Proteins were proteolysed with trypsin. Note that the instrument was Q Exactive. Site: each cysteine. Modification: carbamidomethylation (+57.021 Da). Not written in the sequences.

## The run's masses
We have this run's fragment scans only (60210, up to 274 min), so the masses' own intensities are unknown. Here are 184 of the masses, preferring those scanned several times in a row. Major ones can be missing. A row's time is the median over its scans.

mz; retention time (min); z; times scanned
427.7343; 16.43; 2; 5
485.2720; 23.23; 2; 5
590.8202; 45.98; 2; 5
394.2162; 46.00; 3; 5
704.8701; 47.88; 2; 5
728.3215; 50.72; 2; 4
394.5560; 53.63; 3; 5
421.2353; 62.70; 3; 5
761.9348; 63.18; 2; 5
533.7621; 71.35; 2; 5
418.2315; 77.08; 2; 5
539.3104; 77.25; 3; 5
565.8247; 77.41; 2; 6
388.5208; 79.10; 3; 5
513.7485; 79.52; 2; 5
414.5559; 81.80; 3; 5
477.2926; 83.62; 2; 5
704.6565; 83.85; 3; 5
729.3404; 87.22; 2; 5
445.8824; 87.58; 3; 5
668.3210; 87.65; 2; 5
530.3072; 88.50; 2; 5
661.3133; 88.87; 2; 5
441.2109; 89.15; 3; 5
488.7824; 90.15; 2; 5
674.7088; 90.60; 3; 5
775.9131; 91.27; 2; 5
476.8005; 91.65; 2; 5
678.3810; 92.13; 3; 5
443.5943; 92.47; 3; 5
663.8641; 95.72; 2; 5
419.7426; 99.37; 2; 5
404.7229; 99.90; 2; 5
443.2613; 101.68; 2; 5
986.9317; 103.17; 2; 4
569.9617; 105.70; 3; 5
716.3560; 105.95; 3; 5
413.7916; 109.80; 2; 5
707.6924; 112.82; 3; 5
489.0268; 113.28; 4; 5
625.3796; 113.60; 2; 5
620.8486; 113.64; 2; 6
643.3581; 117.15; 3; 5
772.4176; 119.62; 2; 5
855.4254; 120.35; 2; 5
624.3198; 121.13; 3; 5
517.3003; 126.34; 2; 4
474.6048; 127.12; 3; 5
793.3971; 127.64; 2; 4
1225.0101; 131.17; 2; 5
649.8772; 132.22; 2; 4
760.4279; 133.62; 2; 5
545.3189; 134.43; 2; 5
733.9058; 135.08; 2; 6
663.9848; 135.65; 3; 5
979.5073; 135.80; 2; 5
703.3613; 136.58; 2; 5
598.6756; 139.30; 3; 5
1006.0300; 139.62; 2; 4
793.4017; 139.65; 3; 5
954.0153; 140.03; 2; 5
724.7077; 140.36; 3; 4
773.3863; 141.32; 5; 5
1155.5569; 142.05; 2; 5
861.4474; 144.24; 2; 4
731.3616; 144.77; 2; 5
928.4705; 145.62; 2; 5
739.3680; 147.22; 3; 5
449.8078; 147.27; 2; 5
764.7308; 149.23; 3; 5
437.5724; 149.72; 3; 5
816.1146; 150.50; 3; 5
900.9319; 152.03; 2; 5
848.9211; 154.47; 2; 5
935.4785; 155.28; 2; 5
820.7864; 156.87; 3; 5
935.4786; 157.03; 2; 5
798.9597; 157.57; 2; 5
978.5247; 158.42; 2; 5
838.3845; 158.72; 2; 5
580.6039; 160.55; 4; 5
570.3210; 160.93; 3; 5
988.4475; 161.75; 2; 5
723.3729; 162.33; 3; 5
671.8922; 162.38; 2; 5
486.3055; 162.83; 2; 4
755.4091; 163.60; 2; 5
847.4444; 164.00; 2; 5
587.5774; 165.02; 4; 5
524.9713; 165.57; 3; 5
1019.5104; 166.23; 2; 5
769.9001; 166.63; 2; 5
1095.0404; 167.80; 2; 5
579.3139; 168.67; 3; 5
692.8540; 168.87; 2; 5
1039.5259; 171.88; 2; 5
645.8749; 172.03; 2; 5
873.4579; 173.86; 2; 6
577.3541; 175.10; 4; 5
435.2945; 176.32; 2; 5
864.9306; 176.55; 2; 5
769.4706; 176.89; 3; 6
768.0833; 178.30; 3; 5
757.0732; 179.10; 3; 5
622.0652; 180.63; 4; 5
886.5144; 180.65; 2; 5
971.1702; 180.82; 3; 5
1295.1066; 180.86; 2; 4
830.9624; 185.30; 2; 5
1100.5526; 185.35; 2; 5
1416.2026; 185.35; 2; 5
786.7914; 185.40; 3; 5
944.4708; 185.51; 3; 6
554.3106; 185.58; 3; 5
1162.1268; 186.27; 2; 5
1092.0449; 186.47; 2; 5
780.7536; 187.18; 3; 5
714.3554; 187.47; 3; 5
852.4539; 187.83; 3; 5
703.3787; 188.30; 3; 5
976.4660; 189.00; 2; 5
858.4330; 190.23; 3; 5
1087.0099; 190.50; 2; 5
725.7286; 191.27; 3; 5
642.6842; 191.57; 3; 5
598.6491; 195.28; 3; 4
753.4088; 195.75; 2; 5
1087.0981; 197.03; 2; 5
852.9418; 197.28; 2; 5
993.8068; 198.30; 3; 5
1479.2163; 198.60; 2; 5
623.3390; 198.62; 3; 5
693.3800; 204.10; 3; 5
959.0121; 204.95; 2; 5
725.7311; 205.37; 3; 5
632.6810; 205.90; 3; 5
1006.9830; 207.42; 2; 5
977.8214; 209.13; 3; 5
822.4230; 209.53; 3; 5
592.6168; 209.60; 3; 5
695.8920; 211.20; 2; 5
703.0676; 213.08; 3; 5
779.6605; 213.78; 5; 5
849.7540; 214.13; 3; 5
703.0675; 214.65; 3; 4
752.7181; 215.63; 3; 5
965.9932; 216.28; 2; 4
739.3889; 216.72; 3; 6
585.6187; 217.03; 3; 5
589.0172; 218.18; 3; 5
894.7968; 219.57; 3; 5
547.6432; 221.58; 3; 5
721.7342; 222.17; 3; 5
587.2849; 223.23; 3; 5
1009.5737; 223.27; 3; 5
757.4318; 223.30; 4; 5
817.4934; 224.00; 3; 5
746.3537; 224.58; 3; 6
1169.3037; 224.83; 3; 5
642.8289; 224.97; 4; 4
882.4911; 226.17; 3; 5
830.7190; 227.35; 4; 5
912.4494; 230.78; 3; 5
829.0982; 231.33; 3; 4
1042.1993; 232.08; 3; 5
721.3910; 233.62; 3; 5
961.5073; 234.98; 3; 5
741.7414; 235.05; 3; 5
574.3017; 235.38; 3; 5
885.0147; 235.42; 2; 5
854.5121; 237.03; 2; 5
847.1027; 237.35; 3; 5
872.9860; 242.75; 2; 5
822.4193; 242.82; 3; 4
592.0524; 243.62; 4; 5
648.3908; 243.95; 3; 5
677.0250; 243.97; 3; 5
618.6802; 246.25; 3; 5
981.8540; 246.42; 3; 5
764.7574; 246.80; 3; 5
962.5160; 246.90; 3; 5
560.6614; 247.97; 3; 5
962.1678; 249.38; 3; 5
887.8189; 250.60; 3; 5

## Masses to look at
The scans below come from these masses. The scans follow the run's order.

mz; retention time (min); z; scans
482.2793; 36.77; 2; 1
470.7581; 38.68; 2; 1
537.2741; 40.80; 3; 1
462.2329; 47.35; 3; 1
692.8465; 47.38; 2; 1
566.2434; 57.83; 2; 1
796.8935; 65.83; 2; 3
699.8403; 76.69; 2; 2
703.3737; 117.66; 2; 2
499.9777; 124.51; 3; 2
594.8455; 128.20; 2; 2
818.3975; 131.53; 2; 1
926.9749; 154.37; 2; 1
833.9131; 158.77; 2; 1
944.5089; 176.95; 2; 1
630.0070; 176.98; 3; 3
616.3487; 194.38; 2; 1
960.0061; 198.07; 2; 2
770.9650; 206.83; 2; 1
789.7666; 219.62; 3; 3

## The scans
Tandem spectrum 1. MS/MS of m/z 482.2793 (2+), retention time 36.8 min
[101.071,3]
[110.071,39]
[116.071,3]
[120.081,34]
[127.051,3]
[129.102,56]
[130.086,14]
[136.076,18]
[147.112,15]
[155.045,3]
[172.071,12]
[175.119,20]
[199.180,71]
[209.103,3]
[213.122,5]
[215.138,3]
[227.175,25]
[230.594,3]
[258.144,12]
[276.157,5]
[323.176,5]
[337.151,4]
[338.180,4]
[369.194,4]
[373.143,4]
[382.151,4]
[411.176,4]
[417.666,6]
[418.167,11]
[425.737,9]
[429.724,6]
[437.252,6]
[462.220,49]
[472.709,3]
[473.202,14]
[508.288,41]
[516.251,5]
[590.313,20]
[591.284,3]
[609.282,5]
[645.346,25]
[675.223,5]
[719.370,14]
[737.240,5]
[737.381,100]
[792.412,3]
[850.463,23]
Peptide: IIFKGEEK - 0.95
Peaks accounted for: 120.08 [Imm-F]; 129.10 [y1-H2O]; 130.09 [y1-NH3]; 147.11 [y1]; 199.18 [a2]; 227.18 [b2]; 258.14 [y2-H2O]; 276.16 [y2]; 369.19 [y6++]; 425.74 [y7++]; 462.22 [y4]; 590.31 [y5]; 719.37 [y6-H2O]; 737.38 [y6]; 850.46 [y7]

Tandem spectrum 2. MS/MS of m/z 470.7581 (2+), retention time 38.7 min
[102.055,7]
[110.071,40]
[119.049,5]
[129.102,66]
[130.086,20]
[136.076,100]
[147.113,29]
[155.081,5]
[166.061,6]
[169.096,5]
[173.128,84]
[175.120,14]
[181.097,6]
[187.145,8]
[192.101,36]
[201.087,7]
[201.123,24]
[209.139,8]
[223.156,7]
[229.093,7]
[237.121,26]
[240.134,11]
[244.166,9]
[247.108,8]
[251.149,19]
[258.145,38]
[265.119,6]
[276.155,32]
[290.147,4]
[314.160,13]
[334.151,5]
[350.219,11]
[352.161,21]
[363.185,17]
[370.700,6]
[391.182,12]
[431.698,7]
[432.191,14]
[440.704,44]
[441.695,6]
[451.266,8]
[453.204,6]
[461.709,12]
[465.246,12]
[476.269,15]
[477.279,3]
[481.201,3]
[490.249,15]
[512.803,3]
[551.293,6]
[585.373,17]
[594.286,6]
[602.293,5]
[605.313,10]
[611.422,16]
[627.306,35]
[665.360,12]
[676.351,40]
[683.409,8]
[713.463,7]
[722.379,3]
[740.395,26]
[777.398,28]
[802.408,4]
Peptide: SIIHVDEK - 0.99
Peaks accounted for: 102.06 [Imm-E]; 110.07 [Imm-H]; 129.10 [y1-H2O]; 130.09 [y1-NH3]; 147.11 [y1]; 173.13 [a2]; 201.12 [b2]; 258.15 [y2-H2O]; 276.16 [y2]; 314.16 [y5++]; 350.22 [internal IHV]; 352.16 [internal HVD]; 370.70 [y6++]; 391.18 [y3]; 451.27 [b4]; 465.25 [internal IHVD]; 481.20 [internal HVDE]; 490.25 [y4]; 627.31 [y5]; 665.36 [b6]; 722.38 [y6-H2O]; 740.40 [y6]

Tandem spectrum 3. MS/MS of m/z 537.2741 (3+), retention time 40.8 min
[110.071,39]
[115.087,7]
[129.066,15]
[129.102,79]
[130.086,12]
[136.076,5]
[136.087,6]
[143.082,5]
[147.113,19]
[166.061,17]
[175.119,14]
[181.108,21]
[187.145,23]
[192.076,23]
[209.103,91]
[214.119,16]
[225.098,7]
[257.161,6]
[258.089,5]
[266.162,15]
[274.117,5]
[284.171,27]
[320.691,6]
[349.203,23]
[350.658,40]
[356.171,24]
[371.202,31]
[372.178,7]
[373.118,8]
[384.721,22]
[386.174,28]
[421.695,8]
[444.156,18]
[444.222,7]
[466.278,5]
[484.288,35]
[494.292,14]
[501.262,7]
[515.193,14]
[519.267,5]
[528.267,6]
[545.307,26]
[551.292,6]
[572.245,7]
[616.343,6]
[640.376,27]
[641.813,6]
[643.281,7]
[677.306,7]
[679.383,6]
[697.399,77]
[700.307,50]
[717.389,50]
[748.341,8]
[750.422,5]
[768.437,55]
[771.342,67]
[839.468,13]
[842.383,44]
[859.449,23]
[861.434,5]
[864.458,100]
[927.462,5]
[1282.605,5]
Peptide: AGAKPCDAAAGGVLSHK - 0.99
Peaks accounted for: 110.07 [Imm-H]; 115.09 [internal AA-CO]; 129.07 [b2]; 129.10 [y1-H2O]; 130.09 [y1-NH3]; 143.08 [internal AA]; 147.11 [y1]; 214.12 [internal AAA]; 225.10 [internal SH]; 257.16 [internal GAK]; 258.09 [internal PC]; 266.16 [y2-H2O]; 284.17 [y2]; 320.69 [y6++]; 349.20 [y7++]; 350.66 [b7++]; 371.20 [y3]; 373.12 [internal PCD]; 384.72 [y8++]; 386.17 [b8++]; 421.70 [b9++]; 444.16 [internal PCDA]; 466.28 [y4-H2O]; 484.29 [y4]; 515.19 [internal PCDAA]; 640.38 [y6]; 641.81 [y13++]; 679.38 [y7-H2O]; 697.40 [y7]; 700.31 [b7]; 750.42 [y8-H2O]; 768.44 [y8]; 771.34 [b8]; 839.47 [y9]; 842.38 [b9]; 1282.61 [y13]

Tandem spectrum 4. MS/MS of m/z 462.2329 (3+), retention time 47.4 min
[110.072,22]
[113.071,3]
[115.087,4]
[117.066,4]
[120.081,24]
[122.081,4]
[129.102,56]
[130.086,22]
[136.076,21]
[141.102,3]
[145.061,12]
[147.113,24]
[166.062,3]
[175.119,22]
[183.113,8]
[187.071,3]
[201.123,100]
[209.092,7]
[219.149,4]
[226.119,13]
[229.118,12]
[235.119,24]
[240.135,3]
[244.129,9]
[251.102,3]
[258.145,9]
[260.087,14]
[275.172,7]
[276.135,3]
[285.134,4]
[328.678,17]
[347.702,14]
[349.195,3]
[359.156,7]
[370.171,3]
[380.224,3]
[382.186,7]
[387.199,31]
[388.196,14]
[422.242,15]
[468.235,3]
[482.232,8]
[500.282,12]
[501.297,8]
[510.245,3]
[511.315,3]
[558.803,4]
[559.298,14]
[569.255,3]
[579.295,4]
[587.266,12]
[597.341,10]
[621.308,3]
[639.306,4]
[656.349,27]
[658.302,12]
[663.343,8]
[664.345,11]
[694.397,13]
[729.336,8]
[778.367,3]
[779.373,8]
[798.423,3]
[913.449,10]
Peptide: DLDKDAAPHFQK - 0.99
Peaks accounted for: 110.07 [Imm-H]; 120.08 [Imm-F]; 129.10 [y1-H2O]; 130.09 [y1-NH3]; 147.11 [y1]; 187.07 [internal DA]; 201.12 [a2]; 229.12 [b2]; 235.12 [internal PH]; 240.14 [internal AAP]; 244.13 [internal DK]; 258.15 [y2-NH3]; 275.17 [y2]; 276.14 [internal FQ]; 285.13 [b5-H2O++]; 328.68 [y5++]; 359.16 [internal DKD]; 382.19 [internal PHF]; 422.24 [y3]; 482.23 [b9++]; 510.25 [internal PHFQ]; 559.30 [y4]; 569.26 [b5-H2O]; 587.27 [b5]; 656.35 [y5]; 658.30 [b6]; 729.34 [b7]; 798.42 [y7]; 913.45 [y8]

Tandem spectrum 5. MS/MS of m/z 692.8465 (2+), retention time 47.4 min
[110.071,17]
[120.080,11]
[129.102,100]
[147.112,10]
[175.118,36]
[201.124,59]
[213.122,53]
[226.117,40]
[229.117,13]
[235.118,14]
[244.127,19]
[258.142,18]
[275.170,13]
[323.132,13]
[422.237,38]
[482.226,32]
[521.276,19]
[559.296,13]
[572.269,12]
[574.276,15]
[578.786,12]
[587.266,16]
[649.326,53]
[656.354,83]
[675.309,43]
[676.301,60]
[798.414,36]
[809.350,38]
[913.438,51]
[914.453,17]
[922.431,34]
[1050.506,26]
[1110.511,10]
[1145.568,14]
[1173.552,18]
Same neutral mass as scan 4, in a different charge state and at about the same time. Recurring here: scan 4's b9++, y1, y2, y3, y4, y5, y7 and y8.
Peptide: DLDKDAAPHFQK - 0.99
Peaks accounted for: 110.07 [Imm-H]; 120.08 [Imm-F]; 129.10 [y1-H2O]; 147.11 [y1]; 201.12 [a2]; 229.12 [b2]; 235.12 [internal PH]; 244.13 [internal DK]; 258.14 [y2-NH3]; 275.17 [y2]; 422.24 [y3]; 482.23 [b9++]; 521.28 [y9++]; 559.30 [y4]; 578.79 [y10++]; 587.27 [b5]; 656.35 [y5]; 798.41 [y7]; 809.35 [b8-NH3]; 913.44 [y8]; 1110.51 [b10]

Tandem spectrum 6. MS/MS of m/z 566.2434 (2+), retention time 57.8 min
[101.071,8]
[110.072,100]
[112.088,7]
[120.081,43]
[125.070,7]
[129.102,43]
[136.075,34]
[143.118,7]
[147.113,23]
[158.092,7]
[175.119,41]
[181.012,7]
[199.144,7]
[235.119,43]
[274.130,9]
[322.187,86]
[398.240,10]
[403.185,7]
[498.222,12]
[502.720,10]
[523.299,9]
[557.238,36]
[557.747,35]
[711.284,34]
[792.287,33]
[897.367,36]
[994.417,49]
Peptide: HPWNCDFR - 0.99
Peaks accounted for: 110.07 [Imm-H]; 112.09 [Imm-R-NH3]; 120.08 [Imm-F]; 158.09 [y1-NH3]; 175.12 [y1]; 235.12 [b2]; 322.19 [y2]; 403.19 [b3-H2O]; 557.24 [prec-H2O++]; 711.28 [y5]; 792.29 [b6-H2O]; 897.37 [y6]; 994.42 [y7]

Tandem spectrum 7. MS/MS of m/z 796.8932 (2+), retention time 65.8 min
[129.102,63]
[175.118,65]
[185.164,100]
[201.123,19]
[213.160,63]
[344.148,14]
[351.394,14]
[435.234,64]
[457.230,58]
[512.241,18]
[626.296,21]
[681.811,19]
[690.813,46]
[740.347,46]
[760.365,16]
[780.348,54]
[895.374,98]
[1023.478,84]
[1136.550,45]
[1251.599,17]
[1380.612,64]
Peptide: IVEDLKDESEPYR - 0.99
Peaks accounted for: 175.12 [y1]; 185.16 [a2]; 213.16 [b2]; 435.23 [y3]; 457.23 [b4]; 512.24 [y8++]; 626.30 [y10++]; 681.81 [y11-H2O++]; 690.81 [y11++]; 740.35 [y12++]; 780.35 [y6]; 895.37 [y7]; 1023.48 [y8]; 1136.55 [y9]; 1251.60 [y10]; 1380.61 [y11]

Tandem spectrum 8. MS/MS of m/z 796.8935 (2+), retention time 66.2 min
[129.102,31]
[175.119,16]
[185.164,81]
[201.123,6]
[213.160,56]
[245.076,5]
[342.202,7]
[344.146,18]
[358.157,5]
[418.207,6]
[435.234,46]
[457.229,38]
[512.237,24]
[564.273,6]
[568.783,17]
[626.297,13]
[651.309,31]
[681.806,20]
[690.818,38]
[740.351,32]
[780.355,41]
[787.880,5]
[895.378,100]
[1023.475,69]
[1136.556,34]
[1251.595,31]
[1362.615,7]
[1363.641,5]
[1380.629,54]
The same precursor as scan 7 and at about the same time. The peaks in common include that scan's y8, y8++, y9, y10, y10++, y11, y11++ and y12++.
Peptide: IVEDLKDESEPYR - 0.99
Peaks accounted for: 175.12 [y1]; 185.16 [a2]; 213.16 [b2]; 245.08 [internal ED]; 342.20 [b3]; 344.15 [internal VED]; 418.21 [y3-NH3]; 435.23 [y3]; 457.23 [b4]; 512.24 [y8++]; 564.27 [y4]; 568.78 [y9++]; 626.30 [y10++]; 651.31 [y5]; 681.81 [y11-H2O++]; 690.82 [y11++]; 740.35 [y12++]; 780.36 [y6]; 895.38 [y7]; 1023.48 [y8]; 1136.56 [y9]; 1251.60 [y10]; 1362.62 [y11-H2O]; 1380.63 [y11]

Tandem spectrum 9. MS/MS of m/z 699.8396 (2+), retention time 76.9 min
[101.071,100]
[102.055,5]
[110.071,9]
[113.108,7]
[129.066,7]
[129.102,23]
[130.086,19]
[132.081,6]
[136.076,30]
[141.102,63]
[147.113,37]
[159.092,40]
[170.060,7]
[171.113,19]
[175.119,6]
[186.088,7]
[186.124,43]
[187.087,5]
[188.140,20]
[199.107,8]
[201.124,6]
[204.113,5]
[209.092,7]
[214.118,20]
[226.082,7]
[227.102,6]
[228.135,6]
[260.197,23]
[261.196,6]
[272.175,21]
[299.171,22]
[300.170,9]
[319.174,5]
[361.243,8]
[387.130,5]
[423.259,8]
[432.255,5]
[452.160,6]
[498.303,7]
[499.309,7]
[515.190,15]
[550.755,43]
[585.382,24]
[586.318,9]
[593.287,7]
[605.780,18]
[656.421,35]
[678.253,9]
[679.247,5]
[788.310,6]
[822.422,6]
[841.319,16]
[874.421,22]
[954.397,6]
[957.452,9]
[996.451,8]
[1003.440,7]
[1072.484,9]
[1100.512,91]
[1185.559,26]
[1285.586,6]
Peptide: IGQPECQYYLK - 0.99
Peaks accounted for: 101.07 [Imm-Q]; 102.06 [Imm-E]; 129.10 [y1-H2O]; 130.09 [y1-NH3]; 136.08 [Imm-Y]; 147.11 [y1]; 171.11 [b2]; 260.20 [y2]; 299.17 [b3]; 387.13 [internal PEC]; 423.26 [y3]; 452.16 [internal CQY]; 515.19 [internal QPEC]; 550.76 [y8++]; 586.32 [y4]; 605.78 [y9-H2O++]; 678.25 [internal PECQY]; 841.32 [internal PECQYY]; 874.42 [y6]; 1003.44 [y7]; 1100.51 [y8]; 1285.59 [y10]

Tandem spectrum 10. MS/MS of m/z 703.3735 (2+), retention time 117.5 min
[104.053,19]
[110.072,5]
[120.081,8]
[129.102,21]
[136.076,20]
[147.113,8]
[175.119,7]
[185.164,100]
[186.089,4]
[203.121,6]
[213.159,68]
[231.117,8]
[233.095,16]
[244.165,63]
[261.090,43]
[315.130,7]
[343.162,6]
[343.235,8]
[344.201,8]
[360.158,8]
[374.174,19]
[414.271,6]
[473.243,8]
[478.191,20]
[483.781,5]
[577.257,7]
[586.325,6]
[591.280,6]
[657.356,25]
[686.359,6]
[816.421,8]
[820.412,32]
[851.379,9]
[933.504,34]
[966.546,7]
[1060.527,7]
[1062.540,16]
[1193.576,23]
Peptide: IVMELYANEVPK - 0.99
Peaks accounted for: 104.05 [Imm-M]; 129.10 [y1-H2O]; 136.08 [Imm-Y]; 147.11 [y1]; 185.16 [a2]; 186.09 [internal AN]; 203.12 [internal VM-CO]; 213.16 [b2]; 231.12 [internal VM]; 233.10 [internal ME-CO]; 244.17 [y2]; 261.09 [internal ME]; 315.13 [internal ANE]; 343.16 [internal NEV]; 343.24 [y3]; 344.20 [b3]; 360.16 [internal VME]; 374.17 [internal MEL]; 473.24 [b4]; 478.19 [internal YANE]; 586.33 [b5]; 657.36 [y6]; 933.50 [y8]; 1062.54 [y9]; 1193.58 [y10]

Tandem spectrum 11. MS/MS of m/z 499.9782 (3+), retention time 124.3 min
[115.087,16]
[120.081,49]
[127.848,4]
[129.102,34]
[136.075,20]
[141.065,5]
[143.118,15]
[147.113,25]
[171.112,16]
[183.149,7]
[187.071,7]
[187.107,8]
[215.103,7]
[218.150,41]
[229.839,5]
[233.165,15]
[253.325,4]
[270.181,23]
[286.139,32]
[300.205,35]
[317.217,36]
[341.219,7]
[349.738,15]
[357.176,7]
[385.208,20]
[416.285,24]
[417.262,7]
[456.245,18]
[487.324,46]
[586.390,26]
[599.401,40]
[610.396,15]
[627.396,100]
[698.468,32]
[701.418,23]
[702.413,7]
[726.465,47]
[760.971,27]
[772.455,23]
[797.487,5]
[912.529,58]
Peptide: FLRPLVADVAVVAK - 0.99
Peaks accounted for: 120.08 [Imm-F]; 129.10 [y1-H2O]; 143.12 [internal VA-CO]; 147.11 [y1]; 171.11 [internal VA]; 187.07 [internal AD]; 187.11 [internal DV-CO]; 215.10 [internal DV]; 218.15 [y2]; 233.17 [a2]; 270.18 [internal VAV]; 286.14 [internal VAD]; 317.22 [y3]; 341.22 [internal AVVA]; 357.18 [internal ADVA]; 385.21 [internal VADV]; 416.29 [y4]; 417.26 [b3]; 487.32 [y5]; 586.39 [y6]; 599.40 [a5]; 627.40 [b5]; 698.47 [a6]; 701.42 [y7]; 726.47 [b6]; 772.46 [y8]; 912.53 [b8]

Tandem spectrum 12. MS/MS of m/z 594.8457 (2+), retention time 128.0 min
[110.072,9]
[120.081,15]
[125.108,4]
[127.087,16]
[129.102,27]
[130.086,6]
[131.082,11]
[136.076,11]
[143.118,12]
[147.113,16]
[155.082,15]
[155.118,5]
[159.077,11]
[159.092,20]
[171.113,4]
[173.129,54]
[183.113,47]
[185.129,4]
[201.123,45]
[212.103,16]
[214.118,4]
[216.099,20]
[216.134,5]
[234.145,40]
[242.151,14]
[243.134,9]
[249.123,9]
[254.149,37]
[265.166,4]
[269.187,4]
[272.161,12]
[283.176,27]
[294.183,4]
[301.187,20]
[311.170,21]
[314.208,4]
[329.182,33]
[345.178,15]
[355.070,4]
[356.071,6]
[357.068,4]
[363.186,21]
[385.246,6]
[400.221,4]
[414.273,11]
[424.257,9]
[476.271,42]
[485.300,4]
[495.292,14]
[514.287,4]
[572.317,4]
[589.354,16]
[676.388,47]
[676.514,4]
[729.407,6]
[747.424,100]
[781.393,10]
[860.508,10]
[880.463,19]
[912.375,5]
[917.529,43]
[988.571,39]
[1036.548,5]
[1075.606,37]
Peptide: LSAGIASILESK - 0.99
Peaks accounted for: 129.10 [y1-H2O]; 130.09 [y1-NH3]; 131.08 [internal SA-CO]; 143.12 [internal GI-CO]; 147.11 [y1]; 159.08 [internal SA]; 171.11 [internal GI]; 173.13 [a2]; 183.11 [b2-H2O]; 185.13 [internal IA]; 201.12 [b2]; 216.10 [internal SAG]; 216.13 [y2-H2O]; 234.15 [y2]; 242.15 [internal AGI]; 243.13 [internal LE]; 254.15 [b3-H2O]; 272.16 [b3]; 301.19 [a4]; 311.17 [b4-H2O]; 314.21 [internal SIL]; 329.18 [b4]; 345.18 [y3-H2O]; 363.19 [y3]; 385.25 [internal IASI]; 424.26 [b5-H2O]; 476.27 [y4]; 495.29 [b6-H2O]; 589.35 [y5]; 676.39 [y6]; 729.41 [y7-H2O]; 747.42 [y7]; 860.51 [y8]; 917.53 [y9]; 988.57 [y10]; 1075.61 [y11]
Likely also present: GPGVVNIEMFK, 2+, precursor 595.82. Ions: 155.08 [b2]; 212.10 [b3]; 294.18 [y2]; 781.39 [y6]; 880.46 [y7]; 1036.55 [y9]

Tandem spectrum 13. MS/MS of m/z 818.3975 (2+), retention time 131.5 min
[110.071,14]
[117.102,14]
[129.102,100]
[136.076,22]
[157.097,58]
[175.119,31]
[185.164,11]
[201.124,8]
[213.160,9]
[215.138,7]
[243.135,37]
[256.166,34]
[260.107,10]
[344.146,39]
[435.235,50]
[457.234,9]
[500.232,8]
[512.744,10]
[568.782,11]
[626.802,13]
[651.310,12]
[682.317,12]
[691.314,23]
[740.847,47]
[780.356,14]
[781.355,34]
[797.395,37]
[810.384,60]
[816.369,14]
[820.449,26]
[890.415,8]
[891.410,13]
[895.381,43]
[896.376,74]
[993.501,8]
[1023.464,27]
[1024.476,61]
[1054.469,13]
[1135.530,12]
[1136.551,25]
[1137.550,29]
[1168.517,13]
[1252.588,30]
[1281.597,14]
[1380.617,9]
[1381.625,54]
Compared with scan 8, the neutral mass is about 43.01 Da heavier. Shared peaks include that scan's y3, y5, y6, y7, y8, y9, y9++ and y11. Shifted by that mass: scan 8's b2 to 256.17, b4 to 500.23.
Peptide: [Carbamyl]-IVEDLKDESEPYR - 0.85
Peaks accounted for: 129.10 [a1]; 136.08 [Imm-Y]; 157.10 [b1]; 175.12 [y1]; 256.17 [b2]; 344.15 [internal VED]; 435.24 [y3]; 500.23 [b4]; 568.78 [y9++]; 651.31 [y5]; 780.36 [y6]; 895.38 [y7]; 1023.46 [y8]; 1136.55 [y9]; 1137.55 [y9 M+1]; 1281.60 [b11-NH3]; 1380.62 [y11]

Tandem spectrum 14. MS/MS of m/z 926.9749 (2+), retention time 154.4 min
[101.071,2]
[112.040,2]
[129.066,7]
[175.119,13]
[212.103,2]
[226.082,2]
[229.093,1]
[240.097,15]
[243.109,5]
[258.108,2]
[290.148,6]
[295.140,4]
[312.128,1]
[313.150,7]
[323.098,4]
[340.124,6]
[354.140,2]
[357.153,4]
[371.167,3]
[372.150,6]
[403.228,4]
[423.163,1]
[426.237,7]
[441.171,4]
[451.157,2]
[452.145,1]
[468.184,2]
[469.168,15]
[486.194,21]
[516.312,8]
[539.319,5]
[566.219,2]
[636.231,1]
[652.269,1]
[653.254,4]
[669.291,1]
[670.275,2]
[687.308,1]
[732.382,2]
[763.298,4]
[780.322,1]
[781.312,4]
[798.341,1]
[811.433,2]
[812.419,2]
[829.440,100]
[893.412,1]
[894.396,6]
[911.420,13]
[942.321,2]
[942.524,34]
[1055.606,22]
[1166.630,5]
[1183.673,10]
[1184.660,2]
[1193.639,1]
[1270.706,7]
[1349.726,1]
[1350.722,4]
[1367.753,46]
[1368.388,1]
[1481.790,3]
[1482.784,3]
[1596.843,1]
Peptide: [Acetyl]-SQNNPSQLLPSELIDR - 0.99
Peaks accounted for: 101.07 [Imm-Q]; 175.12 [y1]; 212.10 [internal NP]; 229.09 [internal NN]; 240.10 [b2-H2O]; 243.11 [internal QN]; 258.11 [b2]; 290.15 [y2]; 295.14 [internal PSQ-H2O]; 313.15 [internal PSQ]; 354.14 [b3-H2O]; 357.15 [internal QNN]; 372.15 [b3]; 403.23 [y3]; 426.24 [internal PSQL]; 468.18 [b4-H2O]; 469.17 [b4-NH3]; 486.19 [b4]; 516.31 [y4]; 539.32 [internal PSQLL]; 566.22 [b5-NH3]; 652.27 [b6-H2O]; 653.25 [b6-NH3]; 670.28 [b6]; 732.38 [y6]; 780.32 [b7-H2O]; 781.31 [b7-NH3]; 798.34 [b7]; 811.43 [y7-H2O]; 812.42 [y7-NH3]; 829.44 [y7]; 893.41 [b8-H2O]; 894.40 [b8-NH3]; 911.42 [b8]; 942.52 [y8]; 1055.61 [y9]; 1166.63 [y10-NH3]; 1183.67 [y10]; 1270.71 [y11]; 1349.73 [y12-H2O]; 1350.72 [y12-NH3]; 1367.75 [y12]; 1481.79 [y13]; 1482.78 [y13 M+1]

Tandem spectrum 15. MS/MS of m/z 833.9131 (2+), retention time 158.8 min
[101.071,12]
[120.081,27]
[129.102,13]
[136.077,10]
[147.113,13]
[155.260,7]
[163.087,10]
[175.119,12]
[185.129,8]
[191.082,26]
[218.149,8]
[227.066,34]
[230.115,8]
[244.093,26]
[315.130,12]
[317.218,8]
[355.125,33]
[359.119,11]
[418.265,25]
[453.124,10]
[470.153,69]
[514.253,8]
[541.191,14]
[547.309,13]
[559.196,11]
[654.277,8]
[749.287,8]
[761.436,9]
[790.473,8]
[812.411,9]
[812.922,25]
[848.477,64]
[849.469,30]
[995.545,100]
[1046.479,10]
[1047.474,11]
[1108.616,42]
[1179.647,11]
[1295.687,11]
Peptide: EDQDALFSTIETVAK - 0.99
Peaks accounted for: 101.07 [Imm-Q]; 120.08 [Imm-F]; 129.10 [y1-H2O]; 147.11 [y1]; 185.13 [internal AL]; 218.15 [y2]; 227.07 [b2-H2O]; 244.09 [internal DQ]; 315.13 [internal QDA]; 317.22 [y3]; 355.13 [b3-H2O]; 359.12 [internal DQD]; 418.27 [y4]; 470.15 [b4-H2O]; 541.19 [b5-H2O]; 547.31 [y5]; 559.20 [b5]; 654.28 [b6-H2O]; 761.44 [y7]; 848.48 [y8]; 995.55 [y9]; 1108.62 [y10]; 1179.65 [y11]

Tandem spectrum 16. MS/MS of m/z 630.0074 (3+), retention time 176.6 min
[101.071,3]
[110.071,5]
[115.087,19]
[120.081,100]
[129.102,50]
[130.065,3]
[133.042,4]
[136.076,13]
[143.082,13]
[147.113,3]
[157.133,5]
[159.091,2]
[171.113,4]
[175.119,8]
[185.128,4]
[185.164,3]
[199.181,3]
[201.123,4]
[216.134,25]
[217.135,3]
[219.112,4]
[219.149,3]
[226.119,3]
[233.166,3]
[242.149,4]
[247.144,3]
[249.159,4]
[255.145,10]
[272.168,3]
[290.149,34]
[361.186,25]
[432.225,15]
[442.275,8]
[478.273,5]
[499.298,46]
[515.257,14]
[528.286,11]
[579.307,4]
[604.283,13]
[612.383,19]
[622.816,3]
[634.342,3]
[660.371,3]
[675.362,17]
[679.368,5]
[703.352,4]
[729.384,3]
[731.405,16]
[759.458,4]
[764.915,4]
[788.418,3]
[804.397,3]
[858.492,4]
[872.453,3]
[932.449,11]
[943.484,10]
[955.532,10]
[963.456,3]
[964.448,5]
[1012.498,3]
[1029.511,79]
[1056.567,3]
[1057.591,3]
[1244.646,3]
Peptide: KRDAVAM[Oxidation]SQQLLVAADR - 0.90
Peaks accounted for: 101.07 [Imm-Q]; 175.12 [y1]; 290.15 [y2]; 361.19 [y3]; 432.23 [y4]; 622.82 [b11++]; 679.37 [b12++]; 788.42 [b7]; 1244.65 [b11]

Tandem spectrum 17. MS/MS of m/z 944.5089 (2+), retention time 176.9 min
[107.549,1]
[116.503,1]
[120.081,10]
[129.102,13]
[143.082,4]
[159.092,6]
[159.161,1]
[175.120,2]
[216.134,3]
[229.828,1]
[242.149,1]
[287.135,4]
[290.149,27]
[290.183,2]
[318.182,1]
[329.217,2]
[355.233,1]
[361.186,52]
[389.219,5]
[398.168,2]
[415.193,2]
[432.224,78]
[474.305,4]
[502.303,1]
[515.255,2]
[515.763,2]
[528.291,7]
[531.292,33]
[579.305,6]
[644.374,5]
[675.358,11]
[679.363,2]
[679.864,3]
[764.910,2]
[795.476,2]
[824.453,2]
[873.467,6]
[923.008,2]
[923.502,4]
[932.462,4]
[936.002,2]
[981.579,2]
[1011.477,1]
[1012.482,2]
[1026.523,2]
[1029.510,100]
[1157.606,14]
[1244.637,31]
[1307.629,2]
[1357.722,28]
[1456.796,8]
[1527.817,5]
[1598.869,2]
The same neutral mass as scan 16, in a different charge state and at about the same time. The peaks in common include that scan's b11, b12++, y1, y2, y3 and y4.
Peptide: KRDAVAM[Oxidation]SQQLLVAADR - 0.90
Peaks accounted for: 143.08 [internal AA]; 175.12 [y1]; 242.15 [internal QL]; 290.15 [y2]; 355.23 [internal QLL]; 361.19 [y3]; 415.19 [y4-NH3]; 432.22 [y4]; 531.29 [y5]; 644.37 [y6]; 679.36 [b12++]; 679.86 [b12++ M+1]; 936.00 [prec-NH3++]; 1244.64 [b11]; 1357.72 [b12]; 1456.80 [b13]; 1527.82 [b14]; 1598.87 [b15]

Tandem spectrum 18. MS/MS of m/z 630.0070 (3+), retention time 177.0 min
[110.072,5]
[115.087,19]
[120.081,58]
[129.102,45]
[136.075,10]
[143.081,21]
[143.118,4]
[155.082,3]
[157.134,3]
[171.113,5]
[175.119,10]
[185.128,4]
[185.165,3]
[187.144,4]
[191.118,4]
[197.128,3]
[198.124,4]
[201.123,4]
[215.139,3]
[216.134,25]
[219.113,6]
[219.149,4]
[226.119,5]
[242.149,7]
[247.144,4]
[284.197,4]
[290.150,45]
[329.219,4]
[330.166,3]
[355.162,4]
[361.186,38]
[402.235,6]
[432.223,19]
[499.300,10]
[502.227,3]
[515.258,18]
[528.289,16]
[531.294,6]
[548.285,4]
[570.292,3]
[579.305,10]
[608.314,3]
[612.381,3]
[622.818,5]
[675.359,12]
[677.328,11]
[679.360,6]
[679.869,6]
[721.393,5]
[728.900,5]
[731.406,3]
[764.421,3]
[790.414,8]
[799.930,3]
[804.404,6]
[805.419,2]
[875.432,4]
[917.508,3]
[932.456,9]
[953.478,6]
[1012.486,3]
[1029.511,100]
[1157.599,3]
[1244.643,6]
The same precursor as scan 16 and at about the same time. Shared peaks include scan 16's b11, b11++, b12++, y1, y2, y3 and y4.
Peptide: KRDAVAM[Oxidation]SQQLLVAADR - 0.90
Peaks accounted for: 175.12 [y1]; 242.15 [internal AVA]; 284.20 [internal LVA]; 290.15 [y2]; 361.19 [y3]; 432.22 [y4]; 531.29 [y5]; 622.82 [b11++]; 679.36 [b12++]; 728.90 [b13++]; 764.42 [b14++]; 799.93 [b15++]; 875.43 [b8]; 1244.64 [b11]

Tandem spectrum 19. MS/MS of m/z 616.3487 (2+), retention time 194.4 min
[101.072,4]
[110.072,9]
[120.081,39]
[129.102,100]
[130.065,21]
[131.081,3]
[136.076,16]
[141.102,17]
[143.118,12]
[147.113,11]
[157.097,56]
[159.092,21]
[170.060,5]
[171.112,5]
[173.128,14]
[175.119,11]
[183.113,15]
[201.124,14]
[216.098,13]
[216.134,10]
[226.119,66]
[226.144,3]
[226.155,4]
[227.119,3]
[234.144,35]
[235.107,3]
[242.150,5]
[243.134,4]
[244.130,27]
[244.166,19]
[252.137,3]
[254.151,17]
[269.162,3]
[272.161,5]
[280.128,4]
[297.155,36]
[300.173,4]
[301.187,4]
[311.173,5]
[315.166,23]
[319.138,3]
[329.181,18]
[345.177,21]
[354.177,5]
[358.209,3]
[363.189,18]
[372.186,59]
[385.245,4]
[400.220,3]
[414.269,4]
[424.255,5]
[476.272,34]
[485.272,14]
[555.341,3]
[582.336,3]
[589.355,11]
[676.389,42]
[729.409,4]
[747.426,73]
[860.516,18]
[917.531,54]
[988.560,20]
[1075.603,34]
Relative to scan 12, the neutral mass is about 43.01 Da heavier. Shared peaks include that scan's y4, y5, y6, y7, y8, y9, y10 and y11. Moved by the same mass: scan 12's b2 to 244.13, b3 to 315.17, b4 to 372.19.
Peptide: [Carbamyl]-LSAGIASILESK - 0.90
Peaks accounted for: 129.10 [a1]; 143.12 [internal GI-CO]; 147.11 [y1]; 157.10 [b1]; 171.11 [internal GI]; 173.13 [internal SI-CO]; 183.11 [internal SI-H2O]; 201.12 [internal SI]; 216.10 [internal SAG]; 216.13 [a2]; 226.12 [b2-H2O]; 234.14 [y2]; 242.15 [internal AGI]; 243.13 [internal LE]; 244.13 [b2]; 254.15 [internal IAS-H2O]; 272.16 [internal IAS]; 297.16 [b3-H2O]; 315.17 [b3]; 329.18 [internal SAGI]; 345.18 [y3-H2O]; 354.18 [b4-H2O]; 363.19 [y3]; 372.19 [b4]; 385.25 [internal IASI]; 476.27 [y4]; 485.27 [b5]; 589.36 [y5]; 676.39 [y6]; 729.41 [y7-H2O]; 747.43 [y7]; 860.52 [y8]; 917.53 [y9]; 988.56 [y10]; 1075.60 [y11]

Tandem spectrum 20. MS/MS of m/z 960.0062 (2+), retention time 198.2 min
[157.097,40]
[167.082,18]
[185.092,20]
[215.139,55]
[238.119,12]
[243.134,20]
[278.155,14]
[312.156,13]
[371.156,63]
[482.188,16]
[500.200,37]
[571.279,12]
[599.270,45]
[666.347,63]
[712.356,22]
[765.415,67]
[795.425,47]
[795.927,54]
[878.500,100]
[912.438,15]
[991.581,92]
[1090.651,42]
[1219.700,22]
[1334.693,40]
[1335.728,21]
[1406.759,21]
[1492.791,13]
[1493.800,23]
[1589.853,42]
Peptide: ELSPSADEVIIVTSSLMK - 0.99
Peaks accounted for: 157.10 [internal SP-CO]; 167.08 [internal SP-H2O]; 185.09 [internal SP]; 215.14 [a2]; 243.13 [b2]; 278.16 [y2]; 312.16 [b3-H2O]; 371.16 [internal PSAD]; 500.20 [internal PSADE]; 599.27 [internal PSADEV]; 666.35 [y6]; 765.42 [y7]; 795.43 [y15++]; 795.93 [y15++ M+1]; 878.50 [y8]; 991.58 [y9]; 1090.65 [y10]; 1219.70 [y11]; 1492.79 [y14]; 1493.80 [y14 M+1]; 1589.85 [y15]

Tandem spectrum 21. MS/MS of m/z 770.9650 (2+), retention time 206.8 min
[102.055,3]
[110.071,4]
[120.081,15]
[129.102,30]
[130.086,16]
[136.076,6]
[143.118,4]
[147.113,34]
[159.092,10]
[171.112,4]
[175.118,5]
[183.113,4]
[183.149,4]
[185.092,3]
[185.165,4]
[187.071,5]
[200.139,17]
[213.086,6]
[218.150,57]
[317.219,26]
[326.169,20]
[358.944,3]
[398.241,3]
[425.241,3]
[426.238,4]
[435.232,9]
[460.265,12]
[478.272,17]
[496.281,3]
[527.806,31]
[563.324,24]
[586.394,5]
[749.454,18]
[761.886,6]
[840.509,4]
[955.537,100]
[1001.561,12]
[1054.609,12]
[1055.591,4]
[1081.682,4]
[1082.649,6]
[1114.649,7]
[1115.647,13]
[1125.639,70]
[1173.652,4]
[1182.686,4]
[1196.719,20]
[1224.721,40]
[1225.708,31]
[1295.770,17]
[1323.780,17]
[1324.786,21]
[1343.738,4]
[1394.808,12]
Compared with scan 11, this peptide measures about 43.00 Da heavier. The peaks in common include that scan's y1, y2, y3 and y6. Moved by the same mass: that scan's b3 to 460.27, b8 to 955.54.
Peptide: [Carbamyl]-FLRPLVADVAVVAK - 0.60
Peaks accounted for: 120.08 [Imm-F]; 129.10 [y1-H2O]; 130.09 [y1-NH3]; 143.12 [internal VA-CO]; 147.11 [y1]; 171.11 [internal VA]; 187.07 [internal AD]; 200.14 [y2-H2O]; 218.15 [y2]; 317.22 [y3]; 460.27 [b3]; 478.27 [b8++]; 527.81 [b9++]; 563.32 [b10++]; 586.39 [y6]; 840.51 [b7]; 955.54 [b8]; 1054.61 [b9]; 1125.64 [b10]; 1196.72 [a11]; 1224.72 [b11]; 1323.78 [b12]; 1324.79 [b12 M+1]; 1394.81 [b13]

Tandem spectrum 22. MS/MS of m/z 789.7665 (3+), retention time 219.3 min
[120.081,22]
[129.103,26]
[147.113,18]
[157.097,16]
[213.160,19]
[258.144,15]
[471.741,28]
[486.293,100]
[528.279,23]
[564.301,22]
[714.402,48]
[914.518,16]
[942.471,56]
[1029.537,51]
Peptide: unknown

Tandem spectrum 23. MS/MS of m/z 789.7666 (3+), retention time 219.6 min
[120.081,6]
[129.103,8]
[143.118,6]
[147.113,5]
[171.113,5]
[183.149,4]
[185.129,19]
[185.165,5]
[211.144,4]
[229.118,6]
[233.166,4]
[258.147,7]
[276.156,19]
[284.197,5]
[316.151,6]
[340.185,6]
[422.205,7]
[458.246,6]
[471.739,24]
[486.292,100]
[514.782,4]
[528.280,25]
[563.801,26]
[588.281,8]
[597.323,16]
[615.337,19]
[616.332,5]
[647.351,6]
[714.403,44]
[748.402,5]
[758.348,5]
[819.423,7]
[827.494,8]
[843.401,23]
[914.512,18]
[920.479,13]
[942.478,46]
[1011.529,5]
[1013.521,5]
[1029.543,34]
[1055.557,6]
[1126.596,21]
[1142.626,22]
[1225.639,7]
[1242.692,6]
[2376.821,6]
Peptide: unknown

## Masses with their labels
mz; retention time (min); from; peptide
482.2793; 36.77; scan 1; IIFKGEEK
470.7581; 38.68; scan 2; SIIHVDEK
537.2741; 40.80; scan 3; AGAKPCDAAAGGVLSHK
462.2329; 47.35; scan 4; DLDKDAAPHFQK
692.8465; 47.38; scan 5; DLDKDAAPHFQK
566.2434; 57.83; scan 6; HPWNCDFR
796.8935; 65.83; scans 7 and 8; IVEDLKDESEPYR
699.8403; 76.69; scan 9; IGQPECQYYLK
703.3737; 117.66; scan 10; IVMELYANEVPK
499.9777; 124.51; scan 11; FLRPLVADVAVVAK
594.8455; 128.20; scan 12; LSAGIASILESK
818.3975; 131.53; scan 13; [Carbamyl]-IVEDLKDESEPYR
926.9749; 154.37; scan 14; [Acetyl]-SQNNPSQLLPSELIDR
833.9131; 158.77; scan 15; EDQDALFSTIETVAK
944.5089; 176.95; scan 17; KRDAVAM[Oxidation]SQQLLVAADR
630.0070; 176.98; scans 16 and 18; KRDAVAM[Oxidation]SQQLLVAADR
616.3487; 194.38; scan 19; [Carbamyl]-LSAGIASILESK
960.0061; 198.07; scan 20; ELSPSADEVIIVTSSLMK
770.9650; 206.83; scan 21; [Carbamyl]-FLRPLVADVAVVAK (uncertain)
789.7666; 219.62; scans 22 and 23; unlabelled